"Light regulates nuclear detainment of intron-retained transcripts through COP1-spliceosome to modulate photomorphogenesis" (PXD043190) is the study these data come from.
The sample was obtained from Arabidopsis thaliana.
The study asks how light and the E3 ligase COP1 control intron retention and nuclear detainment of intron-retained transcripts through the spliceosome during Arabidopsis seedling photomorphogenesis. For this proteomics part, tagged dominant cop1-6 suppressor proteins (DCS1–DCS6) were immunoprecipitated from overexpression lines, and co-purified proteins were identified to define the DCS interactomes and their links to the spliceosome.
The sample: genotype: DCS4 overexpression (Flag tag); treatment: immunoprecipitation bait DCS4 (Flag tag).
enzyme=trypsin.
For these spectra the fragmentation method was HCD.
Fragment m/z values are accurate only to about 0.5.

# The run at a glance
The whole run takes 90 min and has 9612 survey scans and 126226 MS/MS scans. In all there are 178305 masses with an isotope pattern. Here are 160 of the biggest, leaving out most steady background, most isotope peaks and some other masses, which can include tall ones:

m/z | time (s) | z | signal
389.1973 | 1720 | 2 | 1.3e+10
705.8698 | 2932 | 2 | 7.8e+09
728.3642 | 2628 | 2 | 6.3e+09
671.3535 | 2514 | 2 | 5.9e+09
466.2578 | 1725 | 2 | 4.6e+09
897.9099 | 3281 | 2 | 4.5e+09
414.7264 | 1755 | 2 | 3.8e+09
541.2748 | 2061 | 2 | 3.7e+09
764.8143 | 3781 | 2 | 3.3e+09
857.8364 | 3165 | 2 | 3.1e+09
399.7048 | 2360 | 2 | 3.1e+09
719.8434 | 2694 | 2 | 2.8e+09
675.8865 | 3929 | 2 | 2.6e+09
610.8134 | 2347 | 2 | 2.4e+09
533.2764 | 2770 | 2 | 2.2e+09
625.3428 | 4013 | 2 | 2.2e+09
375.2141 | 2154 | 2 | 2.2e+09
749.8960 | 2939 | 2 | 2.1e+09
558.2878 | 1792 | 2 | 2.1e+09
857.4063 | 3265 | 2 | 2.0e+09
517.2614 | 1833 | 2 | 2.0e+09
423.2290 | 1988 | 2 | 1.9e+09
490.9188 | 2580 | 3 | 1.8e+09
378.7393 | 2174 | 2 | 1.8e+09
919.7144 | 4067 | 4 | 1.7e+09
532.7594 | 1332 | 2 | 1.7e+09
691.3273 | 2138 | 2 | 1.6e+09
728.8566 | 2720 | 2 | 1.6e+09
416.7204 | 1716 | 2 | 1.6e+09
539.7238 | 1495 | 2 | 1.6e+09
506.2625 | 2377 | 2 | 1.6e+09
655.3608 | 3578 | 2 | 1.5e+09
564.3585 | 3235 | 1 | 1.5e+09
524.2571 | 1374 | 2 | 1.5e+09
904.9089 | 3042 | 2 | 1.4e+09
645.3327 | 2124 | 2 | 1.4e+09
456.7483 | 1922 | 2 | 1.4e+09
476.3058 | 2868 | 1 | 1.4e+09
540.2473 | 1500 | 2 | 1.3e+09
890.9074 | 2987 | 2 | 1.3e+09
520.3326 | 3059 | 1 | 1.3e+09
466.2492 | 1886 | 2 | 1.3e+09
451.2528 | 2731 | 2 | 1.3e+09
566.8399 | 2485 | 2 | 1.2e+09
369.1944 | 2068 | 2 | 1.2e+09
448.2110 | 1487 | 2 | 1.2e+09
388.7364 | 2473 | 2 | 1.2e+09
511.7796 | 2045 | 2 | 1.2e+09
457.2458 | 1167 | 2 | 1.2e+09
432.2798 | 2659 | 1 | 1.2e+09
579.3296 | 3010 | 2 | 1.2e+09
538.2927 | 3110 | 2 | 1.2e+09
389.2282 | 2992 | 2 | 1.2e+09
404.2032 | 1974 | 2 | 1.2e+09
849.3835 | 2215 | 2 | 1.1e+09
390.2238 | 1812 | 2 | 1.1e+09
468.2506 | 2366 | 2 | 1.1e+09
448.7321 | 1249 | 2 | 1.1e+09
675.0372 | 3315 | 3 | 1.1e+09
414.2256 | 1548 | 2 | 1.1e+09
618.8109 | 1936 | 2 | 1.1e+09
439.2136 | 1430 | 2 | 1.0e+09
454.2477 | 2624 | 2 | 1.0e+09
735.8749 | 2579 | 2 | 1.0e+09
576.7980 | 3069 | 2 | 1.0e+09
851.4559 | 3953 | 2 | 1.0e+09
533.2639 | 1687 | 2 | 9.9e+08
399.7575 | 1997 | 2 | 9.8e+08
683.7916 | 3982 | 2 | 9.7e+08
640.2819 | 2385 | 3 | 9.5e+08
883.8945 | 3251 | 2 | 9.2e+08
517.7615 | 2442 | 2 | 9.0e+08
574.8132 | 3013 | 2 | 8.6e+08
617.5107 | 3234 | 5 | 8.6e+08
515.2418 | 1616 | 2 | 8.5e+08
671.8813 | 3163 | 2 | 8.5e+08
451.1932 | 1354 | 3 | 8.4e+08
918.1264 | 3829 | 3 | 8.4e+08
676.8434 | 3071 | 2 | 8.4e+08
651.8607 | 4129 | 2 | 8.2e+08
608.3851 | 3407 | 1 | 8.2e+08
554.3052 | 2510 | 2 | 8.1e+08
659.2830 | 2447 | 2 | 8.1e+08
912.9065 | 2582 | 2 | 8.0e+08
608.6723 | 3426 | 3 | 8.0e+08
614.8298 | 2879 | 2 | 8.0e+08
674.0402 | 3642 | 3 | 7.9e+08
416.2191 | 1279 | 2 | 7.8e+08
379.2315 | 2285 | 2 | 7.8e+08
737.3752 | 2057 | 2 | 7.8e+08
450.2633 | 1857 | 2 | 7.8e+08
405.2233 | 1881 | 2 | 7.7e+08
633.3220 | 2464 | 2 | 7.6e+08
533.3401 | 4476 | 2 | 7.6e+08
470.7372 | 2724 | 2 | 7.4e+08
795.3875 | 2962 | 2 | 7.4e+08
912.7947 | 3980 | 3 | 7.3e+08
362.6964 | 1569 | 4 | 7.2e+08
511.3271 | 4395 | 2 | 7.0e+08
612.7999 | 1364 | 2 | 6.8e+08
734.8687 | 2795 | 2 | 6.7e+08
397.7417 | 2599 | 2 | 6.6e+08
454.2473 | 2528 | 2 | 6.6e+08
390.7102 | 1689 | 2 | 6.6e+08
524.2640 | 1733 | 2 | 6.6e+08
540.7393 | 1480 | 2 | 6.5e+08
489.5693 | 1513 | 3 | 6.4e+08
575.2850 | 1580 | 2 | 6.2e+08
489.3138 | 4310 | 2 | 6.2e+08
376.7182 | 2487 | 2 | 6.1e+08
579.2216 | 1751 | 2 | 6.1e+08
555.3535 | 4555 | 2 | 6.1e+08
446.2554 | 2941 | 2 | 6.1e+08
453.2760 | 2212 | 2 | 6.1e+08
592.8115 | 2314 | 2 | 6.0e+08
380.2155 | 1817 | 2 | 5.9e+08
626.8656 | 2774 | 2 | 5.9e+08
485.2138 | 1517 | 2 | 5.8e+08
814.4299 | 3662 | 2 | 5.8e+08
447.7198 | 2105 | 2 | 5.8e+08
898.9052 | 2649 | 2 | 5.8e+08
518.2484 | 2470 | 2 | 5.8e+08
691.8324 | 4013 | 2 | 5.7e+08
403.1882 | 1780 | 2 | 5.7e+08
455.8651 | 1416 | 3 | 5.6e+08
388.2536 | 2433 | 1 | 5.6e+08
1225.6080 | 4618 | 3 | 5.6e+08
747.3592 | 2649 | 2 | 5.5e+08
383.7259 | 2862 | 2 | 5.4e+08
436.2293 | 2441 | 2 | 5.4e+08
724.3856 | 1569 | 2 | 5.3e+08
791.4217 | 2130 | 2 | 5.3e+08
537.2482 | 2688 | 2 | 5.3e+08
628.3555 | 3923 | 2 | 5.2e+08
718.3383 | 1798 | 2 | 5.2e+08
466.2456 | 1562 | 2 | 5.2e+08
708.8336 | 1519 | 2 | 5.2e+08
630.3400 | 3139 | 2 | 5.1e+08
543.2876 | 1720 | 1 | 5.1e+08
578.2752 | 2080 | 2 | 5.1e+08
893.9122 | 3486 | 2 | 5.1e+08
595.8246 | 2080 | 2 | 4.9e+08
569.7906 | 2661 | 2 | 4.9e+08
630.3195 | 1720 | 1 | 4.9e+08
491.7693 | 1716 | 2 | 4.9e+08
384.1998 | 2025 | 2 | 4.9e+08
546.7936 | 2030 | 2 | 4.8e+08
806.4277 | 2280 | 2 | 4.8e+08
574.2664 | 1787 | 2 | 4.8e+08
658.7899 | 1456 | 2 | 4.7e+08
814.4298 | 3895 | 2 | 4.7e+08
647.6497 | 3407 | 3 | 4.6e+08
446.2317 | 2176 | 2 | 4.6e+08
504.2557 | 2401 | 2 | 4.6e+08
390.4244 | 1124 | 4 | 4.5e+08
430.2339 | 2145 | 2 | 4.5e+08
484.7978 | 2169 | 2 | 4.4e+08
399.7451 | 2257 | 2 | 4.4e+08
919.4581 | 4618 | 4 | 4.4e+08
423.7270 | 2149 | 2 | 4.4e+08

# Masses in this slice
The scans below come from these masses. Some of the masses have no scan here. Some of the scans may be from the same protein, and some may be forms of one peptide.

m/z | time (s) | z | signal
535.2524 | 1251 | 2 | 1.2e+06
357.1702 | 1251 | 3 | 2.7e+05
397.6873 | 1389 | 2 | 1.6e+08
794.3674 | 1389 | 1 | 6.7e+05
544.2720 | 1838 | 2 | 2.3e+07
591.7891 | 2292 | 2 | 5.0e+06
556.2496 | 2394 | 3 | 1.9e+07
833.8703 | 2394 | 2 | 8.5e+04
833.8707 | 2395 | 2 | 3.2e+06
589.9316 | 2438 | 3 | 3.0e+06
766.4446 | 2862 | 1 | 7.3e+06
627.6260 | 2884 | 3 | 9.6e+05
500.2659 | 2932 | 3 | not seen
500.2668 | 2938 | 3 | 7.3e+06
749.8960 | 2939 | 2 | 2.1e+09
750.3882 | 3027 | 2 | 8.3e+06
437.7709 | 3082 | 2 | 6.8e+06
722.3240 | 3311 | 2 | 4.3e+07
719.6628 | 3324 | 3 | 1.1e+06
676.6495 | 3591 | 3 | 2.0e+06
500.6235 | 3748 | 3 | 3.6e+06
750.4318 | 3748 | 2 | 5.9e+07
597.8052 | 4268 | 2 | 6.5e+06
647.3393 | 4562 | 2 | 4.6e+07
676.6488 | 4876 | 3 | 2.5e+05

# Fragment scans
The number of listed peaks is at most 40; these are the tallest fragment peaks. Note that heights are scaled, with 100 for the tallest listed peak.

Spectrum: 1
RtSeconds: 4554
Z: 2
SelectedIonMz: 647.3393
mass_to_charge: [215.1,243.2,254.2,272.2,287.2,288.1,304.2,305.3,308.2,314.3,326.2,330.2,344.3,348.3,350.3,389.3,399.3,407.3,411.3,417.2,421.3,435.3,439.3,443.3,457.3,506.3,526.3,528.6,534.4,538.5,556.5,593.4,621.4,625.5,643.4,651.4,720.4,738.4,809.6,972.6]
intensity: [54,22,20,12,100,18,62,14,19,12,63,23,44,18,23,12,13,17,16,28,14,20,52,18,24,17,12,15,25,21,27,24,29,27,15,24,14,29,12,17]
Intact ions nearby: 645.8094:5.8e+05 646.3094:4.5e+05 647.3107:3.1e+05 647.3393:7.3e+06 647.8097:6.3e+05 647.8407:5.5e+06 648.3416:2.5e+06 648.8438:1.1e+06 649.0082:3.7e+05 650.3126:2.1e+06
Ranking:
1. ELTLVSPSYWV (high)
What each peak is: 304.2 [y2+], 651.4 [y5+], 738.4 [y6+], 243.2 [b2+], 344.3 [b3+], 457.3 [b4+], 556.5 [b5+], 643.4 [b6+], 287.2 [y2-NH3+], 720.4 [y6-H2O+], 326.2 [b3-H2O+], 439.3 [b4-H2O+], 538.5 [b5-H2O+], 625.5 [b6-H2O+], 972.6 [b9-H2O+], 215.1 [a2+]

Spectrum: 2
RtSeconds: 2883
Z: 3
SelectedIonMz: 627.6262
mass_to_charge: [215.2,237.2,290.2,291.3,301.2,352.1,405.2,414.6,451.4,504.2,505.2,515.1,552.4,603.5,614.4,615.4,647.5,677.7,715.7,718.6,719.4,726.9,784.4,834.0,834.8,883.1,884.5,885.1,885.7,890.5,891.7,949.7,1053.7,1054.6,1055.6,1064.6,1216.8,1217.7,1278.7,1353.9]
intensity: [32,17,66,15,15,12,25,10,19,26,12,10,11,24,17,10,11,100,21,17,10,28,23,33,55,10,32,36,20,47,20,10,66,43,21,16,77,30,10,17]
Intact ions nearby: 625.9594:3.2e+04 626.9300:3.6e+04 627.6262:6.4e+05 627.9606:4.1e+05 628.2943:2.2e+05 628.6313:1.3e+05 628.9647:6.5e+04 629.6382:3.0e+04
Ranking:
1. LTVDVHYYGDDVVDDR (high)
What each peak is: 290.2 [y2+], 405.2 [y3+], 504.2 [y4+], 603.5 [y5+], 890.5 [y8+], 1053.7 [y9+], 1216.8 [y10+], 1353.9 [y11+], 677.7 [y11++], 726.9 [y12++], 784.4 [y13++], 834.0 [y14++], 884.5 [y15++], 215.2 [b2+], 1278.7 [b11+], 647.5 [b6-H2O+], 718.6 [y6+ or y12-NH3++], 891.7 [y8+ isotope], 1054.6 [y9+ isotope], 1217.7 [y10+ isotope]

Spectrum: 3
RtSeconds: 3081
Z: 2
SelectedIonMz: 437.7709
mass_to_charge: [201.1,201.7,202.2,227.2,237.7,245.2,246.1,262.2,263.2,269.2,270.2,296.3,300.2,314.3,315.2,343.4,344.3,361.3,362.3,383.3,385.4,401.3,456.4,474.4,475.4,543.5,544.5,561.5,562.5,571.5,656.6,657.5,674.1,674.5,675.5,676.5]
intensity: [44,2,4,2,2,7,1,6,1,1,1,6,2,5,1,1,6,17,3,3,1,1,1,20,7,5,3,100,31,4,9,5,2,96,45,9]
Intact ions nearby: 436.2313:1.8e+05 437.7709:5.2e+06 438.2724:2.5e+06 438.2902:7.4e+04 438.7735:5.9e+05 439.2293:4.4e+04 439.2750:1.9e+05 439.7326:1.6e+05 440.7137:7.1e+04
Ranking:
1. SLLSIVSR (high)
What each peak is: 262.2 [y2+], 361.3 [y3+], 474.4 [y4+], 561.5 [y5+], 674.5 [y6+], 201.1 [b2+], 314.3 [b3+], 245.2 [y2-NH3+], 344.3 [y3-NH3+], 543.5 [y5-H2O+], 656.6 [y6-H2O+], 296.3 [b3-H2O+], 383.3 [b4-H2O+], 362.3 [y3+ isotope], 475.4 [y4+ isotope], 562.5 [y5+ isotope], 675.5 [y6+ isotope]

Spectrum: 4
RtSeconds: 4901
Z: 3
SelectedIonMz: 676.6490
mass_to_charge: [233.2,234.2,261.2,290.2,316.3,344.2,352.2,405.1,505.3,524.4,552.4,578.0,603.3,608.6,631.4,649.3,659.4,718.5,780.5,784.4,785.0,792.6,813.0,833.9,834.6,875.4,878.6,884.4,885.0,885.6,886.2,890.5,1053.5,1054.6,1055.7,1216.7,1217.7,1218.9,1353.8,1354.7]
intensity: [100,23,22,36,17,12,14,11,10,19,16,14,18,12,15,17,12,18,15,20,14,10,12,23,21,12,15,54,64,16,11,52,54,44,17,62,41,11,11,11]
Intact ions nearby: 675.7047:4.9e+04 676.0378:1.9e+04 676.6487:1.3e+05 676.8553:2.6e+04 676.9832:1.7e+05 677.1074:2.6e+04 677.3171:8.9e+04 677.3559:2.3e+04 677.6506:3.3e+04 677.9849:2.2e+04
Relative to scan 2, this peptide measures about 147.07 Da heavier. Recurring here: scan 2's y5+, y8+, y9+, y10+, y11+, y13++, y14++ and y15++.
Ranking:
1. FLTVDVHYYGDDVVDDR (high)
What each peak is: 290.2 [y2+], 405.1 [y3+], 603.3 [y5+], 718.5 [y6+], 890.5 [y8+], 1053.5 [y9+], 1216.7 [y10+], 608.6 [y10++], 1353.8 [y11+], 784.4 [y13++], 833.9 [y14++], 884.4 [y15++], 261.2 [b2+], 875.4 [y15-H2O++], 344.2 [b3-H2O+], 233.2 [a2+], 1054.6 [y9+ isotope], 1217.7 [y10+ isotope], 1354.7 [y11+ isotope]

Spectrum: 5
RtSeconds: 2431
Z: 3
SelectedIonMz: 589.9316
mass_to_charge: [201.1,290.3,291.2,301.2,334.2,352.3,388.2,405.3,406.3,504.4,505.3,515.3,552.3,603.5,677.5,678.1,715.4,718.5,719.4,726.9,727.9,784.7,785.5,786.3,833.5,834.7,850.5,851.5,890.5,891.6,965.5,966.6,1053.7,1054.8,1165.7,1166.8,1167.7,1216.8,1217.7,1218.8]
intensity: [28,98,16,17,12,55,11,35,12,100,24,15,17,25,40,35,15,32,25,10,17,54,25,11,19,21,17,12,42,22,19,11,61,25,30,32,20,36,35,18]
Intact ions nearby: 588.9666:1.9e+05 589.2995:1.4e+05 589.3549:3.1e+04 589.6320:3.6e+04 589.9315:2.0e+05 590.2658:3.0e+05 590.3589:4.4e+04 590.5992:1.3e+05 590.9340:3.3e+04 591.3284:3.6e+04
Relative to scan 2, this peptide measures about 113.08 Da lighter. Recurring here: that scan's y4+, y5+, y8+, y9+, y10+, y11++, y12++ and y13++. Shifted by that mass: scan 2's b11+ to 1165.7 (b10+ here).
Ranking:
1. TVDVHYYGDDVVDDR (high)
What each peak is: 290.3 [y2+], 405.3 [y3+], 504.4 [y4+], 603.5 [y5+], 718.5 [y6+], 833.5 [y7+], 890.5 [y8+], 1053.7 [y9+], 1216.8 [y10+], 677.5 [y11++], 726.9 [y12++], 784.7 [y13++], 201.1 [b2+], 552.3 [b5+], 715.4 [b6+], 1165.7 [b10+], 406.3 [y3+ isotope], 505.3 [y4+ isotope], 891.6 [y8+ isotope], 1054.8 [y9+ isotope]

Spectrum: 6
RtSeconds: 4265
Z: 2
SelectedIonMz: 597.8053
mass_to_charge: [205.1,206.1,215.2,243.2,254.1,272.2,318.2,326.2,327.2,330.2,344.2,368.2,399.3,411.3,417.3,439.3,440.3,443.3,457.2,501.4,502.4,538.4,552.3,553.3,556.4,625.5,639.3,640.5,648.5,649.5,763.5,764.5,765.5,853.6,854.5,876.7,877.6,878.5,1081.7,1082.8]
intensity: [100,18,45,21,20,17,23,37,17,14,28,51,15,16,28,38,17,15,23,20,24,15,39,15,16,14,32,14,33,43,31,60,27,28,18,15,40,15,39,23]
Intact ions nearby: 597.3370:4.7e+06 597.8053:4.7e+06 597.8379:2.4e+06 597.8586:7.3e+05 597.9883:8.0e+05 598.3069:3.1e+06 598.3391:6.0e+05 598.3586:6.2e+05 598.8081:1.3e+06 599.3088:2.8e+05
Compared with scan 1, this peptide measures about 99.07 Da lighter. The peaks in common include scan 1's b2+, b3+, b4+ and b5+. Moved by the same mass: that scan's y2+ to 205.1 (y1+ here), y5+ to 552.3 (y4+ here), y6+ to 639.3 (y5+ here).
Ranking:
1. ELTLVSPSYW (high)
What each peak is: 205.1 [y1+], 368.2 [y2+], 552.3 [y4+], 639.3 [y5+], 243.2 [b2+], 344.2 [b3+], 457.2 [b4+], 556.4 [b5+], 326.2 [b3-H2O+], 439.3 [b4-H2O+], 538.4 [b5-H2O+], 625.5 [b6-H2O+], 215.2 [a2+], 553.3 [y4+ isotope], 640.5 [y5+ isotope]

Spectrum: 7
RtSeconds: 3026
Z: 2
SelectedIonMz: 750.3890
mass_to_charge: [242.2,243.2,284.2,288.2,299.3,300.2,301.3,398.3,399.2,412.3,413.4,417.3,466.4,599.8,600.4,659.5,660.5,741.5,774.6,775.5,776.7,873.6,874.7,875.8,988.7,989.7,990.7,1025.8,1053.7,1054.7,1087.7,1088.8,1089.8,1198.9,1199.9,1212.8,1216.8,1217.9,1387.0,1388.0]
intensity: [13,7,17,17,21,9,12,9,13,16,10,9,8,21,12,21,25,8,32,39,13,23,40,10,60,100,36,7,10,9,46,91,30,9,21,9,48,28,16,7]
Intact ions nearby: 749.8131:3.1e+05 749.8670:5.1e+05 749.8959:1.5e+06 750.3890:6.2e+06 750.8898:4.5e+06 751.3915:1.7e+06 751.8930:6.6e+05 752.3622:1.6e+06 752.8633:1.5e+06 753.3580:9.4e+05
Ranking:
1. IGIQVDVDQN[+0.9840]EIR (medium)
2. IGIQVDVDQ[+0.9840]NEIR (very low)
3. IGIQ[+0.9840]VDVDQNEIR (very low)
What each peak is (first sequence): 288.2 [y2+], 417.3 [y3+], 660.5 [y5+], 775.5 [y6+], 874.7 [y7+], 989.7 [y8+], 1088.8 [y9+], 1216.8 [y10+], 1387.0 [y12+], 284.2 [b3+], 412.3 [b4+], 1212.8 [b11+], 1198.9 [y10-H2O+], 1199.9 [y10-NH3+], 741.5 [parent-H2O++], 776.7 [y6+ isotope], 875.8 [y7+ isotope], 990.7 [y8+ isotope], 1089.8 [y9+ isotope], 1217.9 [y10+ isotope], 1388.0 [y12+ isotope]

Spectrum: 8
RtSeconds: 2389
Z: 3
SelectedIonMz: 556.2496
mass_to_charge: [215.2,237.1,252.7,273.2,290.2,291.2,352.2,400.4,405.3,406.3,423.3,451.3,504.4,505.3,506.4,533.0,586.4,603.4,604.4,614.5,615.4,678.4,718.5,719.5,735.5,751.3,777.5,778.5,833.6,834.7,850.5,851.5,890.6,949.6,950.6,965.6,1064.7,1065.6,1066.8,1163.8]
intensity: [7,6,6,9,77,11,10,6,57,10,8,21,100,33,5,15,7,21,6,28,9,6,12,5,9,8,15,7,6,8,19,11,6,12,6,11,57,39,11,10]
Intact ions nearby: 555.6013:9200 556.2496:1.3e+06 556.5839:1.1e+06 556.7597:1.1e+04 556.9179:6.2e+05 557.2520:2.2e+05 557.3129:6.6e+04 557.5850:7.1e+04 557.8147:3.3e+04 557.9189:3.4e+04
Against scan 5, this peptide measures about 101.05 Da lighter. Shared peaks include scan 5's y2+, y3+, y4+, y5+, y6+, y7+ and y8+. Moved by the same mass: scan 5's b5+ to 451.3 (b4+ here), b6+ to 614.5 (b5+ here), b10+ to 1064.7 (b9+ here).
Ranking:
1. VDVHYYGDDVVDDR (high)
What each peak is: 290.2 [y2+], 405.3 [y3+], 504.4 [y4+], 252.7 [y4++], 603.4 [y5+], 718.5 [y6+], 833.6 [y7+], 890.6 [y8+], 215.2 [b2+], 451.3 [b4+], 614.5 [b5+], 777.5 [b6+], 834.7 [b7+], 949.6 [b8+], 1064.7 [b9+], 533.0 [b9++], 1163.8 [b10+], 273.2 [y2-NH3+], 423.3 [a4+], 406.3 [y3+ isotope], 505.3 [y4+ isotope], 604.4 [y5+ isotope], 615.4 [b5+ isotope], 719.5 [y6+ isotope], 778.5 [b6+ isotope], 950.6 [b8+ isotope], 1065.6 [b9+ isotope]

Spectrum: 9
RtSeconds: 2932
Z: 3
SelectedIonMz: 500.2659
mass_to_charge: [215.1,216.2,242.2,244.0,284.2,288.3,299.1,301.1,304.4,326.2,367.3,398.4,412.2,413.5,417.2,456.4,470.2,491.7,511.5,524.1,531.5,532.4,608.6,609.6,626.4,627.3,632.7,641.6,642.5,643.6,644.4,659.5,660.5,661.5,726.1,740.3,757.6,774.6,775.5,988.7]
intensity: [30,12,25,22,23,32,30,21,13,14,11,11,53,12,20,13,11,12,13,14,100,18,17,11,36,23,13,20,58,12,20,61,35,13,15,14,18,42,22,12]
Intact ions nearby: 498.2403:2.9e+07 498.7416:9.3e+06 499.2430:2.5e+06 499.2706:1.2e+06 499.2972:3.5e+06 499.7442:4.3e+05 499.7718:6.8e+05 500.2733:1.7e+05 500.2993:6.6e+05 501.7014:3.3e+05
Ranking:
1. IGIQVDVDQNEIR (high)
What each peak is: 288.3 [y2+], 417.2 [y3+], 531.5 [y4+], 659.5 [y5+], 774.6 [y6+], 988.7 [y8+], 608.6 [y10++], 284.2 [b3+], 412.2 [b4+], 511.5 [b5+], 626.4 [b6+], 532.4 [y4+ isotope], 775.5 [y6+ isotope]

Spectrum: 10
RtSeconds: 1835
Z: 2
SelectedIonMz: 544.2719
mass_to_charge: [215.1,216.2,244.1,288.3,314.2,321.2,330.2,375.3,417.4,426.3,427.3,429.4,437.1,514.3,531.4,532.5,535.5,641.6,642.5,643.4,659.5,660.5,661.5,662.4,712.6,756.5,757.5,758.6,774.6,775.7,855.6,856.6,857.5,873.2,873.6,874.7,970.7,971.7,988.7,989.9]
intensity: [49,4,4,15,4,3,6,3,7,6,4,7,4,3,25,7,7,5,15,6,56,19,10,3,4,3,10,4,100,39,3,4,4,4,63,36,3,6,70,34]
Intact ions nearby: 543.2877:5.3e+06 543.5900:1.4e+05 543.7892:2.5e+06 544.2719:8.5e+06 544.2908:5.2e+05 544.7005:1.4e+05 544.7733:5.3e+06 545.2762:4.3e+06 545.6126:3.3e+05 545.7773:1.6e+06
Relative to scan 9, the neutral mass is about 411.25 Da lighter. The peaks in common include scan 9's y2+, y3+, y4+, y5+, y6+ and y8+. Moved by the same mass: that scan's b6+ to 215.1 (b2+ here).
Ranking:
1. VDVDQNEIR (high)
What each peak is: 288.3 [y2+], 417.4 [y3+], 531.4 [y4+], 659.5 [y5+], 774.6 [y6+], 873.6 [y7+], 988.7 [y8+], 215.1 [b2+], 314.2 [b3+], 429.4 [b4+], 514.3 [y4-NH3+], 641.6 [y5-H2O+], 642.5 [y5-NH3+], 756.5 [y6-H2O+], 757.5 [y6-NH3+], 855.6 [y7-H2O+], 856.6 [y7-NH3+], 970.7 [y8-H2O+], 971.7 [y8-NH3+], 535.5 [parent-H2O++], 532.5 [y4+ isotope], 660.5 [y5+ isotope], 758.6 [y6-NH3+ isotope], 775.7 [y6+ isotope], 874.7 [y7+ isotope], 989.9 [y8+ isotope]

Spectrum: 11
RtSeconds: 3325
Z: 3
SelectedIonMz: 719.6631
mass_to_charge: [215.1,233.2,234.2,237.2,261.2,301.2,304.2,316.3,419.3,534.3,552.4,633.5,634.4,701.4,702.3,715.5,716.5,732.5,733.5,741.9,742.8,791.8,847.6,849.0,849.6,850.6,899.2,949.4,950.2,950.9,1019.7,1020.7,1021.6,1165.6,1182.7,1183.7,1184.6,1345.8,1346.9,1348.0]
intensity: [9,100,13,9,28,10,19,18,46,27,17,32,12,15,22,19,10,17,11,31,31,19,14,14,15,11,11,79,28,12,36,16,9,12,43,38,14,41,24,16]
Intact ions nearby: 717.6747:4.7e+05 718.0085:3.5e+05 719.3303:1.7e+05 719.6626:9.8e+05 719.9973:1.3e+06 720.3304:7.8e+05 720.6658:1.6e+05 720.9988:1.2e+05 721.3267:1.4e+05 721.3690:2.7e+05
Against scan 4, this peptide measures about 129.04 Da heavier. Shared peaks include that scan's b2+. Shifted by that mass: scan 4's y2+ to 419.3 (y3+ here), y3+ to 534.3 (y4+ here), y5+ to 732.5 (y6+ here), y6+ to 847.6 (y7+ here), y8+ to 1019.7 (y9+ here).
Ranking:
1. FLTVDVHYYGDDVVDDRE (high)
What each peak is: 304.2 [y2+], 419.3 [y3+], 534.3 [y4+], 633.5 [y5+], 732.5 [y6+], 847.6 [y7+], 1019.7 [y9+], 1182.7 [y10+], 1345.8 [y11+], 741.9 [y12++], 791.8 [y13++], 849.0 [y14++], 949.4 [y16++], 261.2 [b2+], 715.5 [y6-NH3+], 1165.6 [y10-NH3+], 233.2 [a2+], 634.4 [y5+ isotope], 716.5 [y6-NH3+ isotope], 1020.7 [y9+ isotope], 1183.7 [y10+ isotope], 1346.9 [y11+ isotope]

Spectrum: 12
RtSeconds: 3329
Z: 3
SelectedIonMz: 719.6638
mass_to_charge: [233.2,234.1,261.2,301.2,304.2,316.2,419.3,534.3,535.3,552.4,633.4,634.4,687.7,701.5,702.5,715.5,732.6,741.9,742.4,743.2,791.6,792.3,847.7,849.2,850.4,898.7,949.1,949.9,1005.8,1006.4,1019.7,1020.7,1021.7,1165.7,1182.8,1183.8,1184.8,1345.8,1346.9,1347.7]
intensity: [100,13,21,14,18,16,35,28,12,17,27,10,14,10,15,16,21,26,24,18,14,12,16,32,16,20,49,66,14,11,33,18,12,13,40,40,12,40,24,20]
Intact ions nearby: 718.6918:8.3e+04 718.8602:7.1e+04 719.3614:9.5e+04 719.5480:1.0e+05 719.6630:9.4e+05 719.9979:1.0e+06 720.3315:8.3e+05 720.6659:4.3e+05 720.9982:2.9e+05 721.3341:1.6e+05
The same precursor as scan 11 and at about the same time. Shared peaks include that scan's y7+, y9+, y10+, y11+, y12++, y13++, y14++ and y16++.
Ranking:
1. FLTVDVHYYGDDVVDDRE (high)
What each peak is: 304.2 [y2+], 419.3 [y3+], 534.3 [y4+], 633.4 [y5+], 732.6 [y6+], 847.7 [y7+], 1019.7 [y9+], 1182.8 [y10+], 1345.8 [y11+], 741.9 [y12++], 791.6 [y13++], 849.2 [y14++], 898.7 [y15++], 949.1 [y16++], 261.2 [b2+], 715.5 [y6-NH3+], 1165.7 [y10-NH3+], 233.2 [a2+], 1005.8 [y17++ or b17++], 535.3 [y4+ isotope], 634.4 [y5+ isotope], 1020.7 [y9+ isotope], 1346.9 [y11+ isotope]

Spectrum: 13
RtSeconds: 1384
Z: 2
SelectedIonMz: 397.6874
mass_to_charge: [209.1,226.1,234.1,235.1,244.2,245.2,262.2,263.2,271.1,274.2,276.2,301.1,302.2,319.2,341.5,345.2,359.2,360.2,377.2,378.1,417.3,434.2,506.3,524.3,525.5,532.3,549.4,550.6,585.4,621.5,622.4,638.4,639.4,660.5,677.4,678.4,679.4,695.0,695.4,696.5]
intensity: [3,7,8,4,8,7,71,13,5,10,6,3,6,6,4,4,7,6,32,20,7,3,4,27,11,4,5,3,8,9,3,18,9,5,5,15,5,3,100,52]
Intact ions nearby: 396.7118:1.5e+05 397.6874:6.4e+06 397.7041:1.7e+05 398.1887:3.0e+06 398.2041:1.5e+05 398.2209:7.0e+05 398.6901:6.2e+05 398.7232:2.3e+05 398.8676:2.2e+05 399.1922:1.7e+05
Ranking:
1. VGNFDDK (fairly high)
What each peak is: 262.2 [y2+], 377.2 [y3+], 524.3 [y4+], 638.4 [y5+], 695.4 [y6+], 271.1 [b3+], 244.2 [y2-H2O+], 359.2 [y3-H2O+], 506.3 [y4-H2O+], 677.4 [y6-H2O+], 678.4 [y6-NH3+], 525.5 [y4+ isotope], 639.4 [y5+ isotope], 679.4 [y6-NH3+ isotope], 696.5 [y6+ isotope]

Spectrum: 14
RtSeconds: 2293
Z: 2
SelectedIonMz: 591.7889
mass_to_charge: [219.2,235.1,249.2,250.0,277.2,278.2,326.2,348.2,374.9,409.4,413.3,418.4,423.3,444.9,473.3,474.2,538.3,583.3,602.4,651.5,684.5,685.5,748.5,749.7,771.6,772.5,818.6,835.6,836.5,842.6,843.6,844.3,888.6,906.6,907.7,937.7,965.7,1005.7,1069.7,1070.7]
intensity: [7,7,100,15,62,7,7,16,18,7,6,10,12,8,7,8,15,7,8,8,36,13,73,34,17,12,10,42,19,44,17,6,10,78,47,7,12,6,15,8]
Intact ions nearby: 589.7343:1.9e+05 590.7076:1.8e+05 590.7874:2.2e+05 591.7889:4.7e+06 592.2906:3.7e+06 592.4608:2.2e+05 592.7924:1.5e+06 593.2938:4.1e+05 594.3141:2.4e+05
Ranking:
1. LYASPLDM[+15.9949]EK (high)
What each peak is: 423.3 [y3+], 538.3 [y4+], 651.5 [y5+], 748.5 [y6+], 374.9 [y6++], 835.6 [y7+], 906.6 [y8+], 1069.7 [y9+], 277.2 [b2+], 348.2 [b3+], 818.6 [y7-NH3+], 409.4 [y7-H2O++], 888.6 [y8-H2O+], 444.9 [y8-H2O++], 249.2 [a2+], 418.4 [y7++ or b4-NH3+], 749.7 [y6+ isotope], 836.5 [y7+ isotope], 907.7 [y8+ isotope], 1070.7 [y9+ isotope]

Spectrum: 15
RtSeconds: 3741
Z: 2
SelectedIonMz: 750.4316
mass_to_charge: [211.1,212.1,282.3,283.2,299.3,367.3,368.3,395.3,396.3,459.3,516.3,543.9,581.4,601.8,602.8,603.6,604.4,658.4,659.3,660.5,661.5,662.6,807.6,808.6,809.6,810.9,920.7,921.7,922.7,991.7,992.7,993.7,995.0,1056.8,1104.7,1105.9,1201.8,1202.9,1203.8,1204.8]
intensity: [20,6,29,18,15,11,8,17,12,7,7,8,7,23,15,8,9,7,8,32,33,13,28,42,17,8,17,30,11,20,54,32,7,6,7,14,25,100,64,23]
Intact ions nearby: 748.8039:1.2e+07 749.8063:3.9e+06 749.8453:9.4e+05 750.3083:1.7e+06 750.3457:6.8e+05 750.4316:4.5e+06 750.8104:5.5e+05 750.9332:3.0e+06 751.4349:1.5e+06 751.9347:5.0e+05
Ranking:
1. GQIPIALFGSGAQIK (high)
What each peak is: 459.3 [y4+], 516.3 [y5+], 660.5 [y7+], 807.6 [y8+], 920.7 [y9+], 991.7 [y10+], 1104.7 [y11+], 1201.8 [y12+], 601.8 [y12++], 299.3 [b3+], 396.3 [b4+], 395.3 [y8-H2O++], 282.3 [b3-NH3+]

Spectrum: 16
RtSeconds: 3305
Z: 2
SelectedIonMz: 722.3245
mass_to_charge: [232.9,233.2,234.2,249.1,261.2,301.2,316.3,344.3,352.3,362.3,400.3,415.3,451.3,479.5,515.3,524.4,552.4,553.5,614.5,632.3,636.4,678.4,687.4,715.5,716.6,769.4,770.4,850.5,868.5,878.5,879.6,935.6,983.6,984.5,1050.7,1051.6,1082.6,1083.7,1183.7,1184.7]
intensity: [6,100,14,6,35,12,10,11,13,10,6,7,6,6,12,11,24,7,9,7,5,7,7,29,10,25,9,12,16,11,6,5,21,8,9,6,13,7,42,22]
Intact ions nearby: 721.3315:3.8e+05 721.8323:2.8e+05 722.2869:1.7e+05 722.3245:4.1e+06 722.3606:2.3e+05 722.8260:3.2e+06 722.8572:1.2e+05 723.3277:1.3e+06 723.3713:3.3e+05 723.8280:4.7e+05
Relative to scan 4, the neutral mass is about 584.29 Da lighter. Recurring here: scan 4's b2+. Shifted by that mass: that scan's y10+ to 632.3 (y5+ here), y11+ to 769.4 (y6+ here).
Ranking:
1. FLTVDVHYYGDD (high)
What each peak is: 249.1 [y2+], 632.3 [y5+], 769.4 [y6+], 868.5 [y7+], 983.6 [y8+], 1082.6 [y9+], 1183.7 [y10+], 261.2 [b2+], 362.3 [b3+], 451.3 [y4-H2O+], 614.5 [y5-H2O+], 850.5 [y7-H2O+], 344.3 [b3-H2O+], 233.2 [a2+], 770.4 [y6+ isotope], 984.5 [y8+ isotope], 1083.7 [y9+ isotope], 1184.7 [y10+ isotope]

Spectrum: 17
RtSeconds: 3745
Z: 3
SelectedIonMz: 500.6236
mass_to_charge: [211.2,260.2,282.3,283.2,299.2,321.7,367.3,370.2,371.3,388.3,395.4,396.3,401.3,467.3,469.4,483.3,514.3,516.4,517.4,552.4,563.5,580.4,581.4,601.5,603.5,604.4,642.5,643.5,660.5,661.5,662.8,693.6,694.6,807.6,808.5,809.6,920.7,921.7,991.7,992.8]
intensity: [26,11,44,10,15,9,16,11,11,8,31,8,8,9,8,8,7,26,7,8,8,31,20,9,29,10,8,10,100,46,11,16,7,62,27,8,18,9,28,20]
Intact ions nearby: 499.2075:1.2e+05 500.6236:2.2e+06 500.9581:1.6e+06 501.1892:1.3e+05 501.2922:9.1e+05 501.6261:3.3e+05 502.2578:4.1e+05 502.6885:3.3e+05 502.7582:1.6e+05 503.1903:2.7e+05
Same neutral mass as scan 15, in a different charge state and at about the same time. The peaks in common include that scan's b3+, y5+, y7+, y8+, y9+, y10+ and y12++.
Ranking:
1. GQIPIALFGSGAQIK (high)
What each peak is: 260.2 [y2+], 388.3 [y3+], 516.4 [y5+], 603.5 [y6+], 660.5 [y7+], 807.6 [y8+], 920.7 [y9+], 991.7 [y10+], 601.5 [y12++], 299.2 [b3+], 580.4 [b6+], 693.6 [b7+], 642.5 [y7-H2O+], 643.5 [y7-NH3+], 395.4 [y8-H2O++], 282.3 [b3-NH3+], 563.5 [b6-NH3+], 552.4 [a6+], 517.4 [y5+ isotope], 604.4 [y6+ isotope], 661.5 [y7+ isotope], 694.6 [b7+ isotope], 808.5 [y8+ isotope], 921.7 [y9+ isotope], 992.8 [y10+ isotope]

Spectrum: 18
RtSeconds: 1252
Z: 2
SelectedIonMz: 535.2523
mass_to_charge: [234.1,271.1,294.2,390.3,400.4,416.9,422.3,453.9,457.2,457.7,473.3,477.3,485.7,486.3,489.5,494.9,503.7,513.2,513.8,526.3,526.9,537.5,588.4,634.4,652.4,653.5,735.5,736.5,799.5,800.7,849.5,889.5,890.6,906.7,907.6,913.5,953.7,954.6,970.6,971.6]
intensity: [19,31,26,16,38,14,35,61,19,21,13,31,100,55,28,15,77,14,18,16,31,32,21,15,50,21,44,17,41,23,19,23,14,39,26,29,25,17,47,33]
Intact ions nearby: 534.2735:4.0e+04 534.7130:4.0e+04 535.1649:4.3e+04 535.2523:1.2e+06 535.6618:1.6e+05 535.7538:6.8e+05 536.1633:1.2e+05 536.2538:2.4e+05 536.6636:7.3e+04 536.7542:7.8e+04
Relative to scan 13, this peptide measures about 275.13 Da heavier. Shared peaks include that scan's b3+. Moved by the same mass: scan 13's y2+ to 537.5 (y4+ here), y3+ to 652.4 (y5+ here), y4+ to 799.5 (y6+ here), y5+ to 913.5 (y7+ here), y6+ to 970.6 (y8+ here).
Ranking:
1. VGNFDDKM[+15.9949]K (high)
What each peak is: 294.2 [y2+], 422.3 [y3+], 537.5 [y4+], 652.4 [y5+], 799.5 [y6+], 400.4 [y6++], 913.5 [y7+], 970.6 [y8+], 485.7 [y8++], 271.1 [b3+], 634.4 [y5-H2O+], 390.3 [a4+], 526.3 [parent-H2O++], 653.5 [y5+ isotope], 971.6 [y8+ isotope]

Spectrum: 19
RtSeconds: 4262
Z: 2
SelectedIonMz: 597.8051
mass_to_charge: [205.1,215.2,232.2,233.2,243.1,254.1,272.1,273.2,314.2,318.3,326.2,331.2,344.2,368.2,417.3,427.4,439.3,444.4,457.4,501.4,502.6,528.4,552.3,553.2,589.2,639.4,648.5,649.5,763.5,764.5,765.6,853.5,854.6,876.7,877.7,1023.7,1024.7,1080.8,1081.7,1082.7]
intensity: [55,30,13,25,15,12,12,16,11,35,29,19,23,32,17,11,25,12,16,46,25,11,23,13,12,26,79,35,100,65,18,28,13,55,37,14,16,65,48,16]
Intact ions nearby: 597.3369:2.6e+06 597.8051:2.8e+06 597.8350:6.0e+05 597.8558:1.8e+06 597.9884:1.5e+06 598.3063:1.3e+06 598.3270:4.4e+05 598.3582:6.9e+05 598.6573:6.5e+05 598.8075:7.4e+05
Same precursor as scan 6 and at about the same time. Shared peaks include scan 6's b2+, b3+, b4+, y1+, y2+, y4+ and y5+.
Ranking:
1. ELTLVSPSYW (high)
What each peak is: 205.1 [y1+], 368.2 [y2+], 552.3 [y4+], 639.4 [y5+], 243.1 [b2+], 344.2 [b3+], 457.4 [b4+], 326.2 [b3-H2O+], 439.3 [b4-H2O+], 215.2 [a2+], 528.4 [a5+]

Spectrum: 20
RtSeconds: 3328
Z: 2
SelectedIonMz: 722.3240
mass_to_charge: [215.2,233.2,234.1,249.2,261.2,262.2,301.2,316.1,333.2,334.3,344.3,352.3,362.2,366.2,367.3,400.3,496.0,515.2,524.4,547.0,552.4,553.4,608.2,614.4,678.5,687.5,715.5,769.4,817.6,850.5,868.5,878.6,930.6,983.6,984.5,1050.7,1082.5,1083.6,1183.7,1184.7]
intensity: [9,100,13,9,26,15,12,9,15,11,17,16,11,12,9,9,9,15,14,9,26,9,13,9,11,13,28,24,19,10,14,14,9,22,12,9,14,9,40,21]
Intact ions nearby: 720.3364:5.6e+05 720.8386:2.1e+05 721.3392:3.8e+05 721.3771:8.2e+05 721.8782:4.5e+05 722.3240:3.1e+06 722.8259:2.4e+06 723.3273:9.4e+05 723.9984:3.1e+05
Same precursor as scan 16 and at about the same time. The peaks in common include scan 16's b2+, b3+, y2+, y6+, y7+, y8+, y9+ and y10+.
Ranking:
1. FLTVDVHYYGDD (high)
What each peak is: 249.2 [y2+], 769.4 [y6+], 868.5 [y7+], 983.6 [y8+], 1082.5 [y9+], 1183.7 [y10+], 261.2 [b2+], 362.2 [b3+], 850.5 [y7-H2O+], 344.3 [b3-H2O+], 233.2 [a2+], 984.5 [y8+ isotope], 1083.6 [y9+ isotope], 1184.7 [y10+ isotope]

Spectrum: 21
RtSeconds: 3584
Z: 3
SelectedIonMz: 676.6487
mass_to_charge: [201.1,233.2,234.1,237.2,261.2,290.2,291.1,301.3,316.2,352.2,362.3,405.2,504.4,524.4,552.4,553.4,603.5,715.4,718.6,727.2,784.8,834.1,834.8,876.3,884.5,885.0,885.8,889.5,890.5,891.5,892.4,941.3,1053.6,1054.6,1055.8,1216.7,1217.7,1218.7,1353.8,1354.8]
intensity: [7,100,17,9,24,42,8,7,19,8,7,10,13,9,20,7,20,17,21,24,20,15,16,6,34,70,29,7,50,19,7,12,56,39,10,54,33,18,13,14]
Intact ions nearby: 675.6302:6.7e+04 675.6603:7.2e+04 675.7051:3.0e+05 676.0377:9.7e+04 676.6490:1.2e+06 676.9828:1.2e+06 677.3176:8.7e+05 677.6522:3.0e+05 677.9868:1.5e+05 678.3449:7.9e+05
Same precursor as scan 4, but 22 min earlier. Shared peaks include scan 4's y5+, y6+, y8+, y9+, y10+, y11+, y14++ and y15++.
Ranking:
1. FLTVDVHYYGDDVVDDR (high)
What each peak is: 290.2 [y2+], 405.2 [y3+], 504.4 [y4+], 603.5 [y5+], 718.6 [y6+], 890.5 [y8+], 1053.6 [y9+], 1216.7 [y10+], 1353.8 [y11+], 727.2 [y12++], 834.1 [y14++], 884.5 [y15++], 941.3 [y16++], 261.2 [b2+], 362.3 [b3+], 233.2 [a2+], 891.5 [y8+ isotope], 1054.6 [y9+ isotope], 1217.7 [y10+ isotope], 1354.8 [y11+ isotope]

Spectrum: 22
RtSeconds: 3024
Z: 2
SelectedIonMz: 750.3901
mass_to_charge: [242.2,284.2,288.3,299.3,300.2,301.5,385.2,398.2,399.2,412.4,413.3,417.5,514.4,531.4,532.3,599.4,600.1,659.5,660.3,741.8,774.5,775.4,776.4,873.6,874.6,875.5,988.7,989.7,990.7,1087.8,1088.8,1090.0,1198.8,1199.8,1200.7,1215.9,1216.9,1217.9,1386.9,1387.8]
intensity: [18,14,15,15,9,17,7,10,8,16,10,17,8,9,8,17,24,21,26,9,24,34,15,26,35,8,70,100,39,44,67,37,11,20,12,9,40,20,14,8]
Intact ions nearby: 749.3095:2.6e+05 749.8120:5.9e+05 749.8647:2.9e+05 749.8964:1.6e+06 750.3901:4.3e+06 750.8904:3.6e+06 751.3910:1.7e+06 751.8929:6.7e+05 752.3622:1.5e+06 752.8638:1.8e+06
Relative to scan 9, the neutral mass is about 0.99 Da heavier. Shared peaks include scan 9's b3+, b4+, y2+ and y3+.
Ranking:
1. IGIQVDVDQN[+0.9840]EIR (medium)
2. IGIQ[+0.9840]VDVDQNEIR (very low)
3. IGIQVDVDQ[+0.9840]NEIR (very low)
What each peak is (first sequence): 288.3 [y2+], 417.5 [y3+], 660.3 [y5+], 775.4 [y6+], 874.6 [y7+], 989.7 [y8+], 1088.8 [y9+], 1216.9 [y10+], 1386.9 [y12+], 284.2 [b3+], 412.4 [b4+], 514.4 [y4-H2O+], 1198.8 [y10-H2O+], 600.1 [y10-H2O++], 741.8 [parent-H2O++], 776.4 [y6+ isotope], 875.5 [y7+ isotope], 990.7 [y8+ isotope], 1217.9 [y10+ isotope], 1387.8 [y12+ isotope]

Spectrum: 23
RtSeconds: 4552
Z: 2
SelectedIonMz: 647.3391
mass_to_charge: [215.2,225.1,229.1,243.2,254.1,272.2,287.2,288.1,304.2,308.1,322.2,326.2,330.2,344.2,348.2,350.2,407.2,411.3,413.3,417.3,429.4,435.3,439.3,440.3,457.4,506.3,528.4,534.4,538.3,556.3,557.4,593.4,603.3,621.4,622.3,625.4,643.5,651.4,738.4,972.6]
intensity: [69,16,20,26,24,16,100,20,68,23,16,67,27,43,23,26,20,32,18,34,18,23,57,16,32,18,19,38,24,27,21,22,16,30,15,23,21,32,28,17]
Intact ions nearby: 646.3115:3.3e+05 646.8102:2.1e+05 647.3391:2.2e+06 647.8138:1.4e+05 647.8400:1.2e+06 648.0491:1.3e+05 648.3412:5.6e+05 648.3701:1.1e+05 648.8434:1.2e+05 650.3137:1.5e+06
The same precursor as scan 1 and at about the same time. The peaks in common include scan 1's b2+, b3+, b4+, b5+, b6+, y2+, y5+ and y6+.
Ranking:
1. ELTLVSPSYWV (high)
What each peak is: 304.2 [y2+], 651.4 [y5+], 738.4 [y6+], 243.2 [b2+], 344.2 [b3+], 457.4 [b4+], 556.3 [b5+], 643.5 [b6+], 225.1 [b2-H2O+], 326.2 [b3-H2O+], 439.3 [b4-H2O+], 538.3 [b5-H2O+], 625.4 [b6-H2O+], 972.6 [b9-H2O+], 215.2 [a2+], 429.4 [a4+], 528.4 [a5+], 440.3 [b4-H2O+ isotope]

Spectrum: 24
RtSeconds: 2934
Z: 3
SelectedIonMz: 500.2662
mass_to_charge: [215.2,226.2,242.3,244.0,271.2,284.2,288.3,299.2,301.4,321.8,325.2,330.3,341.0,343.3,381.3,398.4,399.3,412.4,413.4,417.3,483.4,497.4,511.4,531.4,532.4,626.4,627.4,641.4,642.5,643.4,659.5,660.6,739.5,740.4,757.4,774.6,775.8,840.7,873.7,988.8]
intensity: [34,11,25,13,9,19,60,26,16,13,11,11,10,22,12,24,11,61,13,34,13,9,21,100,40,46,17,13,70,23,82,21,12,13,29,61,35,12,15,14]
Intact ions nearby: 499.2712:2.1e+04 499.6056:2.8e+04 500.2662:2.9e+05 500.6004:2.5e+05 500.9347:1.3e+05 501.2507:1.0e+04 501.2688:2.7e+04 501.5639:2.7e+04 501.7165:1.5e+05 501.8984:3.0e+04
The same precursor as scan 9 and at about the same time. The peaks in common include scan 9's b4+, b5+, b6+, y2+, y3+, y4+, y5+ and y6+.
Ranking:
1. IGIQVDVDQNEIR (high)
What each peak is: 288.3 [y2+], 417.3 [y3+], 531.4 [y4+], 659.5 [y5+], 330.3 [y5++], 774.6 [y6+], 873.7 [y7+], 284.2 [b3+], 412.4 [b4+], 511.4 [b5+], 626.4 [b6+], 840.7 [b8+], 641.4 [y5-H2O+], 757.4 [y6-NH3+], 413.4 [b4+ isotope], 532.4 [y4+ isotope], 627.4 [b6+ isotope], 660.6 [y5+ isotope]

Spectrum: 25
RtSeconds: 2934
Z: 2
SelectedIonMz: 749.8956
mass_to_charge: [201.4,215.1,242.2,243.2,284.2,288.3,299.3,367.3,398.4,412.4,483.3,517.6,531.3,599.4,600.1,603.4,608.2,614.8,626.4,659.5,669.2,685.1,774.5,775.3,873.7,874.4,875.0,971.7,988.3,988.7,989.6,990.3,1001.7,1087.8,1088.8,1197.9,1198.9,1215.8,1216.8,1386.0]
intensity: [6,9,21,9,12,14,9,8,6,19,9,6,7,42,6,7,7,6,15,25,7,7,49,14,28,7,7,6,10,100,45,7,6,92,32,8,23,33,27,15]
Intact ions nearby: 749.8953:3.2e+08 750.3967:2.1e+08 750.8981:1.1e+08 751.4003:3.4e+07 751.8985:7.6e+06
The same neutral mass as scan 24, at another charge and at about the same time. Shared peaks include that scan's b3+, b4+, b6+, y2+, y4+, y5+, y6+ and y7+.
Ranking:
1. IGIQVDVDQNEIR (high)
What each peak is: 288.3 [y2+], 531.3 [y4+], 659.5 [y5+], 774.5 [y6+], 873.7 [y7+], 988.7 [y8+], 1087.8 [y9+], 1215.8 [y10+], 1386.0 [y12+], 284.2 [b3+], 412.4 [b4+], 626.4 [b6+], 971.7 [y8-NH3+], 1197.9 [y10-H2O+], 1198.9 [y10-NH3+], 599.4 [y10-H2O++], 483.3 [a5+], 989.6 [y8+ isotope], 1088.8 [y9+ isotope], 1216.8 [y10+ isotope]

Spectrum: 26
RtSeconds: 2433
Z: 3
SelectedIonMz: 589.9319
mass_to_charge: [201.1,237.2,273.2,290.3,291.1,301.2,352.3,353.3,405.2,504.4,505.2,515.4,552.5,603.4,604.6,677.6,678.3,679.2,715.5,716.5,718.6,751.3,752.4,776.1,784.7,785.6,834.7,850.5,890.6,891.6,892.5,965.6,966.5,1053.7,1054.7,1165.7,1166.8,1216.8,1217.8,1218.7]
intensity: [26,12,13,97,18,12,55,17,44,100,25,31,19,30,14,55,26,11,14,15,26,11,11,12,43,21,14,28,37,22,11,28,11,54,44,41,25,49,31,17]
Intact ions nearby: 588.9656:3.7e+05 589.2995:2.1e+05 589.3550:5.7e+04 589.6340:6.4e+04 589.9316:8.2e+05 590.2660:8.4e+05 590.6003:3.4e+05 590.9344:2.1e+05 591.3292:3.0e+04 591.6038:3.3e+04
The same precursor as scan 5 and at about the same time. Recurring here: that scan's y4+, y5+, y6+, y8+, y9+, y10+, y11++ and y13++.
Ranking:
1. TVDVHYYGDDVVDDR (high)
What each peak is: 290.3 [y2+], 405.2 [y3+], 504.4 [y4+], 603.4 [y5+], 718.6 [y6+], 890.6 [y8+], 1053.7 [y9+], 1216.8 [y10+], 677.6 [y11++], 784.7 [y13++], 201.1 [b2+], 552.5 [b5+], 715.5 [b6+], 1165.7 [b10+], 505.2 [y4+ isotope], 604.6 [y5+ isotope], 891.6 [y8+ isotope], 1054.7 [y9+ isotope], 1166.8 [b10+ isotope], 1217.8 [y10+ isotope]

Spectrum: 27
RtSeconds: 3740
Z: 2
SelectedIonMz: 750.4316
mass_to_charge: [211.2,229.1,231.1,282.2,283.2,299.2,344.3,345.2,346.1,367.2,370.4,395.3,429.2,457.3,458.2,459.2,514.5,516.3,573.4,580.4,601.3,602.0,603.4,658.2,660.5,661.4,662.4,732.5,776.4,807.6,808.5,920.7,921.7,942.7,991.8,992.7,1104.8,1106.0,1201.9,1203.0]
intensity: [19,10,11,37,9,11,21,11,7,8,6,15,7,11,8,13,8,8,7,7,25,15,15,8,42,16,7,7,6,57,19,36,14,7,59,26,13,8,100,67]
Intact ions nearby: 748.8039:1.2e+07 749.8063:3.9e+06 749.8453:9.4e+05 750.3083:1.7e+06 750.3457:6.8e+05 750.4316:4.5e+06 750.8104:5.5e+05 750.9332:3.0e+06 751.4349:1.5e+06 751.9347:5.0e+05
The same precursor as scan 15 and at about the same time. The peaks in common include that scan's y5+, y7+, y8+, y9+, y10+, y11+, y12+ and y12++.
Ranking:
1. GQIPIALFGSGAQIK (high)
What each peak is: 459.2 [y4+], 516.3 [y5+], 603.4 [y6+], 660.5 [y7+], 807.6 [y8+], 920.7 [y9+], 991.8 [y10+], 1104.8 [y11+], 1201.9 [y12+], 601.3 [y12++], 658.2 [y13++], 299.2 [b3+], 580.4 [b6+], 370.4 [y3-H2O+], 395.3 [y8-H2O++], 282.2 [b3-NH3+], 661.4 [y7+ isotope], 808.5 [y8+ isotope], 921.7 [y9+ isotope], 992.7 [y10+ isotope], 1106.0 [y11+ isotope], 1203.0 [y12+ isotope]

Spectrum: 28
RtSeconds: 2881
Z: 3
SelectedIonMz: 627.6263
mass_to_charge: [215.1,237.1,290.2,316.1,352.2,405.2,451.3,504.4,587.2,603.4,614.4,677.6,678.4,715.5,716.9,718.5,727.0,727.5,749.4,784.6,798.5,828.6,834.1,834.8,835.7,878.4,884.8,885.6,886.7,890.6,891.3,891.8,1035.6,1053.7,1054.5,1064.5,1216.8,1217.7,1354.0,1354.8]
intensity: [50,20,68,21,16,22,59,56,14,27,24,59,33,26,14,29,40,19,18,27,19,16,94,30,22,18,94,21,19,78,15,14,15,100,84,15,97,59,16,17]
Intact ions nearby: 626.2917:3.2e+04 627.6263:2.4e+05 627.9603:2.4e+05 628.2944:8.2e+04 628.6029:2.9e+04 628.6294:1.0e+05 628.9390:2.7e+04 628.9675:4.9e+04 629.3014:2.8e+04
Same precursor as scan 2 and at about the same time. Recurring here: scan 2's y8+, y9+, y10+, y11++, y12++, y13++, y14++ and y15++.
Ranking:
1. LTVDVHYYGDDVVDDR (high)
What each peak is: 290.2 [y2+], 405.2 [y3+], 504.4 [y4+], 603.4 [y5+], 718.5 [y6+], 890.6 [y8+], 1053.7 [y9+], 1216.8 [y10+], 677.6 [y11++], 727.0 [y12++], 784.6 [y13++], 834.1 [y14++], 884.8 [y15++], 215.1 [b2+], 828.6 [b7+], 1035.6 [y9-H2O+], 1054.5 [y9+ isotope], 1217.7 [y10+ isotope]

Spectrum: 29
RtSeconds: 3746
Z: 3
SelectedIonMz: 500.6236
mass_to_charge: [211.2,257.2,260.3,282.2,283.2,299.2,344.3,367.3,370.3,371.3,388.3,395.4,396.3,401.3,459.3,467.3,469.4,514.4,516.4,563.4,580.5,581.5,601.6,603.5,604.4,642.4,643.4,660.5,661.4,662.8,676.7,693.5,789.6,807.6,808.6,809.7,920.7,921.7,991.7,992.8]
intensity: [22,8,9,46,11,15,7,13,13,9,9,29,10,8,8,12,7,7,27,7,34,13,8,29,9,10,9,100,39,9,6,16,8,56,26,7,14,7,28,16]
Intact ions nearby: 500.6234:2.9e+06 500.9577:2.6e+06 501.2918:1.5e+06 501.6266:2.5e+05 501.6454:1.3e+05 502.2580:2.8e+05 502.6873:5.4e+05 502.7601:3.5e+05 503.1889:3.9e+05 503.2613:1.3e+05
The same precursor as scan 17 and at about the same time. The peaks in common include that scan's y3+, y5+, y6+, y7+, y8+, y9+, y10+ and y12++.
Ranking:
1. GQIPIALFGSGAQIK (high)
What each peak is: 260.3 [y2+], 388.3 [y3+], 459.3 [y4+], 516.4 [y5+], 603.5 [y6+], 660.5 [y7+], 807.6 [y8+], 920.7 [y9+], 991.7 [y10+], 601.6 [y12++], 299.2 [b3+], 580.5 [b6+], 693.5 [b7+], 370.3 [y3-H2O+], 789.6 [y8-H2O+], 395.4 [y8-H2O++], 282.2 [b3-NH3+], 563.4 [b6-NH3+], 581.5 [b6+ isotope], 604.4 [y6+ isotope], 661.4 [y7+ isotope], 808.6 [y8+ isotope], 921.7 [y9+ isotope], 992.8 [y10+ isotope]

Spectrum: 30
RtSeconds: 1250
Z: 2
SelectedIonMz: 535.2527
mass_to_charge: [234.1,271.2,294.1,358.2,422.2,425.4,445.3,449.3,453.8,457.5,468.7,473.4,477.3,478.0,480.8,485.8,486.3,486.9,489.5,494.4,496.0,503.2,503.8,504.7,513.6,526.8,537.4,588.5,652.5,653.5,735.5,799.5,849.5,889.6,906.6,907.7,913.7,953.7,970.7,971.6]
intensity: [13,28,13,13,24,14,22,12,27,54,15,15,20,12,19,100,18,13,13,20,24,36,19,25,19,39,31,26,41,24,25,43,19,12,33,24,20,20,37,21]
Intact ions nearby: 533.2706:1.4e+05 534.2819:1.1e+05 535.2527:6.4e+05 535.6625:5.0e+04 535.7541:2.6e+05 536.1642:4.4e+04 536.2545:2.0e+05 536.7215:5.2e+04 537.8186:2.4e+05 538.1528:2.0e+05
The same precursor as scan 18 and at about the same time. Shared peaks include that scan's y2+, y3+, y4+, y5+, y6+, y7+, y8+ and y8++.
Ranking:
1. VGNFDDKM[+15.9949]K (high)
What each peak is: 294.1 [y2+], 422.2 [y3+], 537.4 [y4+], 652.5 [y5+], 799.5 [y6+], 913.7 [y7+], 457.5 [y7++], 970.7 [y8+], 485.8 [y8++], 271.2 [b3+], 971.6 [y8+ isotope]

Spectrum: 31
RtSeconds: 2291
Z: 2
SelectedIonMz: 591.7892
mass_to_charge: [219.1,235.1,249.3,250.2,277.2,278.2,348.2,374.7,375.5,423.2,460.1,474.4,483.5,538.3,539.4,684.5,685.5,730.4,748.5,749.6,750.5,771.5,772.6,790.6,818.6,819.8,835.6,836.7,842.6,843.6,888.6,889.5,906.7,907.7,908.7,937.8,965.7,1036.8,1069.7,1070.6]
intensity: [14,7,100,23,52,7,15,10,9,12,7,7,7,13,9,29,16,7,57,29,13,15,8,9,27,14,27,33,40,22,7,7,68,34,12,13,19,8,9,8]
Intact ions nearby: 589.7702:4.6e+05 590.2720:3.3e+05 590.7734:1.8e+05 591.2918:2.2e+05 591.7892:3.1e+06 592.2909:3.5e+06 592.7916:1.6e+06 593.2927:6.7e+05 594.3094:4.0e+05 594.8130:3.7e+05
The same precursor as scan 14 and at about the same time. The peaks in common include that scan's b3+, y3+, y4+, y6+, y6++, y7+, y8+ and y9+.
Ranking:
1. LYASPLDM[+15.9949]EK (high)
What each peak is: 423.2 [y3+], 538.3 [y4+], 748.5 [y6+], 374.7 [y6++], 835.6 [y7+], 906.7 [y8+], 1069.7 [y9+], 277.2 [b2+], 348.2 [b3+], 1036.8 [b9+], 730.4 [y6-H2O+], 888.6 [y8-H2O+], 249.3 [a2+], 749.6 [y6+ isotope], 907.7 [y8+ isotope]

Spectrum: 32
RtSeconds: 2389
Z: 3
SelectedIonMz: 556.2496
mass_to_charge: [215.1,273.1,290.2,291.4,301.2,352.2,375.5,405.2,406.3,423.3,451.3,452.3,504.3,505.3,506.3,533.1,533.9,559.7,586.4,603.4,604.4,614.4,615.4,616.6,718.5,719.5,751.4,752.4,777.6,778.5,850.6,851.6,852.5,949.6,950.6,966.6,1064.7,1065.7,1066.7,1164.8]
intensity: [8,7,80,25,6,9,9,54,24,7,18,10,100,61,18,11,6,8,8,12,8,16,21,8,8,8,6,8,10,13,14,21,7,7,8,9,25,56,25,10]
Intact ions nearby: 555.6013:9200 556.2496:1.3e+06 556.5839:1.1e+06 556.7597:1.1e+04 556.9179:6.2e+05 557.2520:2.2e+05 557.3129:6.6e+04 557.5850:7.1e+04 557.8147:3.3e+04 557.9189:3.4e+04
The same precursor as scan 8 and at about the same time. Shared peaks include that scan's b5+, b8+, b9++, y2+, y3+, y4+, y5+ and y6+.
Ranking:
1. VDVHYYGDDVVDDR (high)
What each peak is: 290.2 [y2+], 405.2 [y3+], 504.3 [y4+], 603.4 [y5+], 718.5 [y6+], 215.1 [b2+], 451.3 [b4+], 614.4 [b5+], 949.6 [b8+], 533.1 [b9++], 273.1 [y2-NH3+], 423.3 [a4+]

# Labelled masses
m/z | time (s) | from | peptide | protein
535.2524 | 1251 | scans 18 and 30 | VGNFDDKM[+15.9949]K | At4g01020 (or a close relative)
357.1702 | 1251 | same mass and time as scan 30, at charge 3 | VGNFDDKM[+15.9949]K | At4g01020 (or a close relative)
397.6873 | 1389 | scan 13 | VGNFDDK | At4g01020 (or a close relative)
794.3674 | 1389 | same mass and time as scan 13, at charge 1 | VGNFDDK | At4g01020 (or a close relative)
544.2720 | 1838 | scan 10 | VDVDQNEIR | At4g01020 (or a close relative)
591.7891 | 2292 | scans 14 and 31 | LYASPLDM[+15.9949]EK | At4g01020
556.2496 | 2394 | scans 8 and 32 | VDVHYYGDDVVDDR | At4g01020
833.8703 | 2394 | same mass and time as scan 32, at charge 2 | VDVHYYGDDVVDDR | At4g01020
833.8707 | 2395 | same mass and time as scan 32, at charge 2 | VDVHYYGDDVVDDR | At4g01020
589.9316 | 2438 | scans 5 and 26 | TVDVHYYGDDVVDDR | At4g01020
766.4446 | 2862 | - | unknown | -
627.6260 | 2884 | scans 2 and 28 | LTVDVHYYGDDVVDDR | At4g01020
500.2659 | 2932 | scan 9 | IGIQVDVDQNEIR | At4g01020 (or a close relative)
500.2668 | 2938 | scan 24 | IGIQVDVDQNEIR | At4g01020 (or a close relative)
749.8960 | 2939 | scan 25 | IGIQVDVDQNEIR | At4g01020 (or a close relative)
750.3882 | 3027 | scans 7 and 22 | IGIQVDVDQN[+0.9840]EIR (site uncertain) | At4g01020 (or a close relative)
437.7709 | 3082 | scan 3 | SLLSIVSR | At4g01020 (or a close relative)
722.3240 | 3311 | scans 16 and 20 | FLTVDVHYYGDD | At4g01020
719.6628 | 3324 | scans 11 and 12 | FLTVDVHYYGDDVVDDRE | At4g01020
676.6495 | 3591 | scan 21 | FLTVDVHYYGDDVVDDR | At4g01020
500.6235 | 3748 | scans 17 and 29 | GQIPIALFGSGAQIK | At4g01020
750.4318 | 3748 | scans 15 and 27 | GQIPIALFGSGAQIK | At4g01020
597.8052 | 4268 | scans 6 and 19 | ELTLVSPSYW | At4g01020 (or a close relative)
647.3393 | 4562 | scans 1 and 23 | ELTLVSPSYWV | At4g01020 (or a close relative)
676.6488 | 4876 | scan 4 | FLTVDVHYYGDDVVDDR | At4g01020

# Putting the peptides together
- Scans 1, 2, 3, 4, 5, 6, 7, 8, 9, 10, 11, 12, 13, 14, 15, 16, 17, 18, 19, 20, 21, 22, 23, 24, 25, 26, 27, 28, 29, 30, 31 and 32: 15 peptides of ATP-dependent RNA helicase DEAH11, chloroplastic (At4g01020, P0CE10). These scans cover residues 762-770, 834-844, 973-980, 990-1012, 1042-1056 and 1064-1081 of its 1787 residues. 7 of the peptides could also come from a close relative.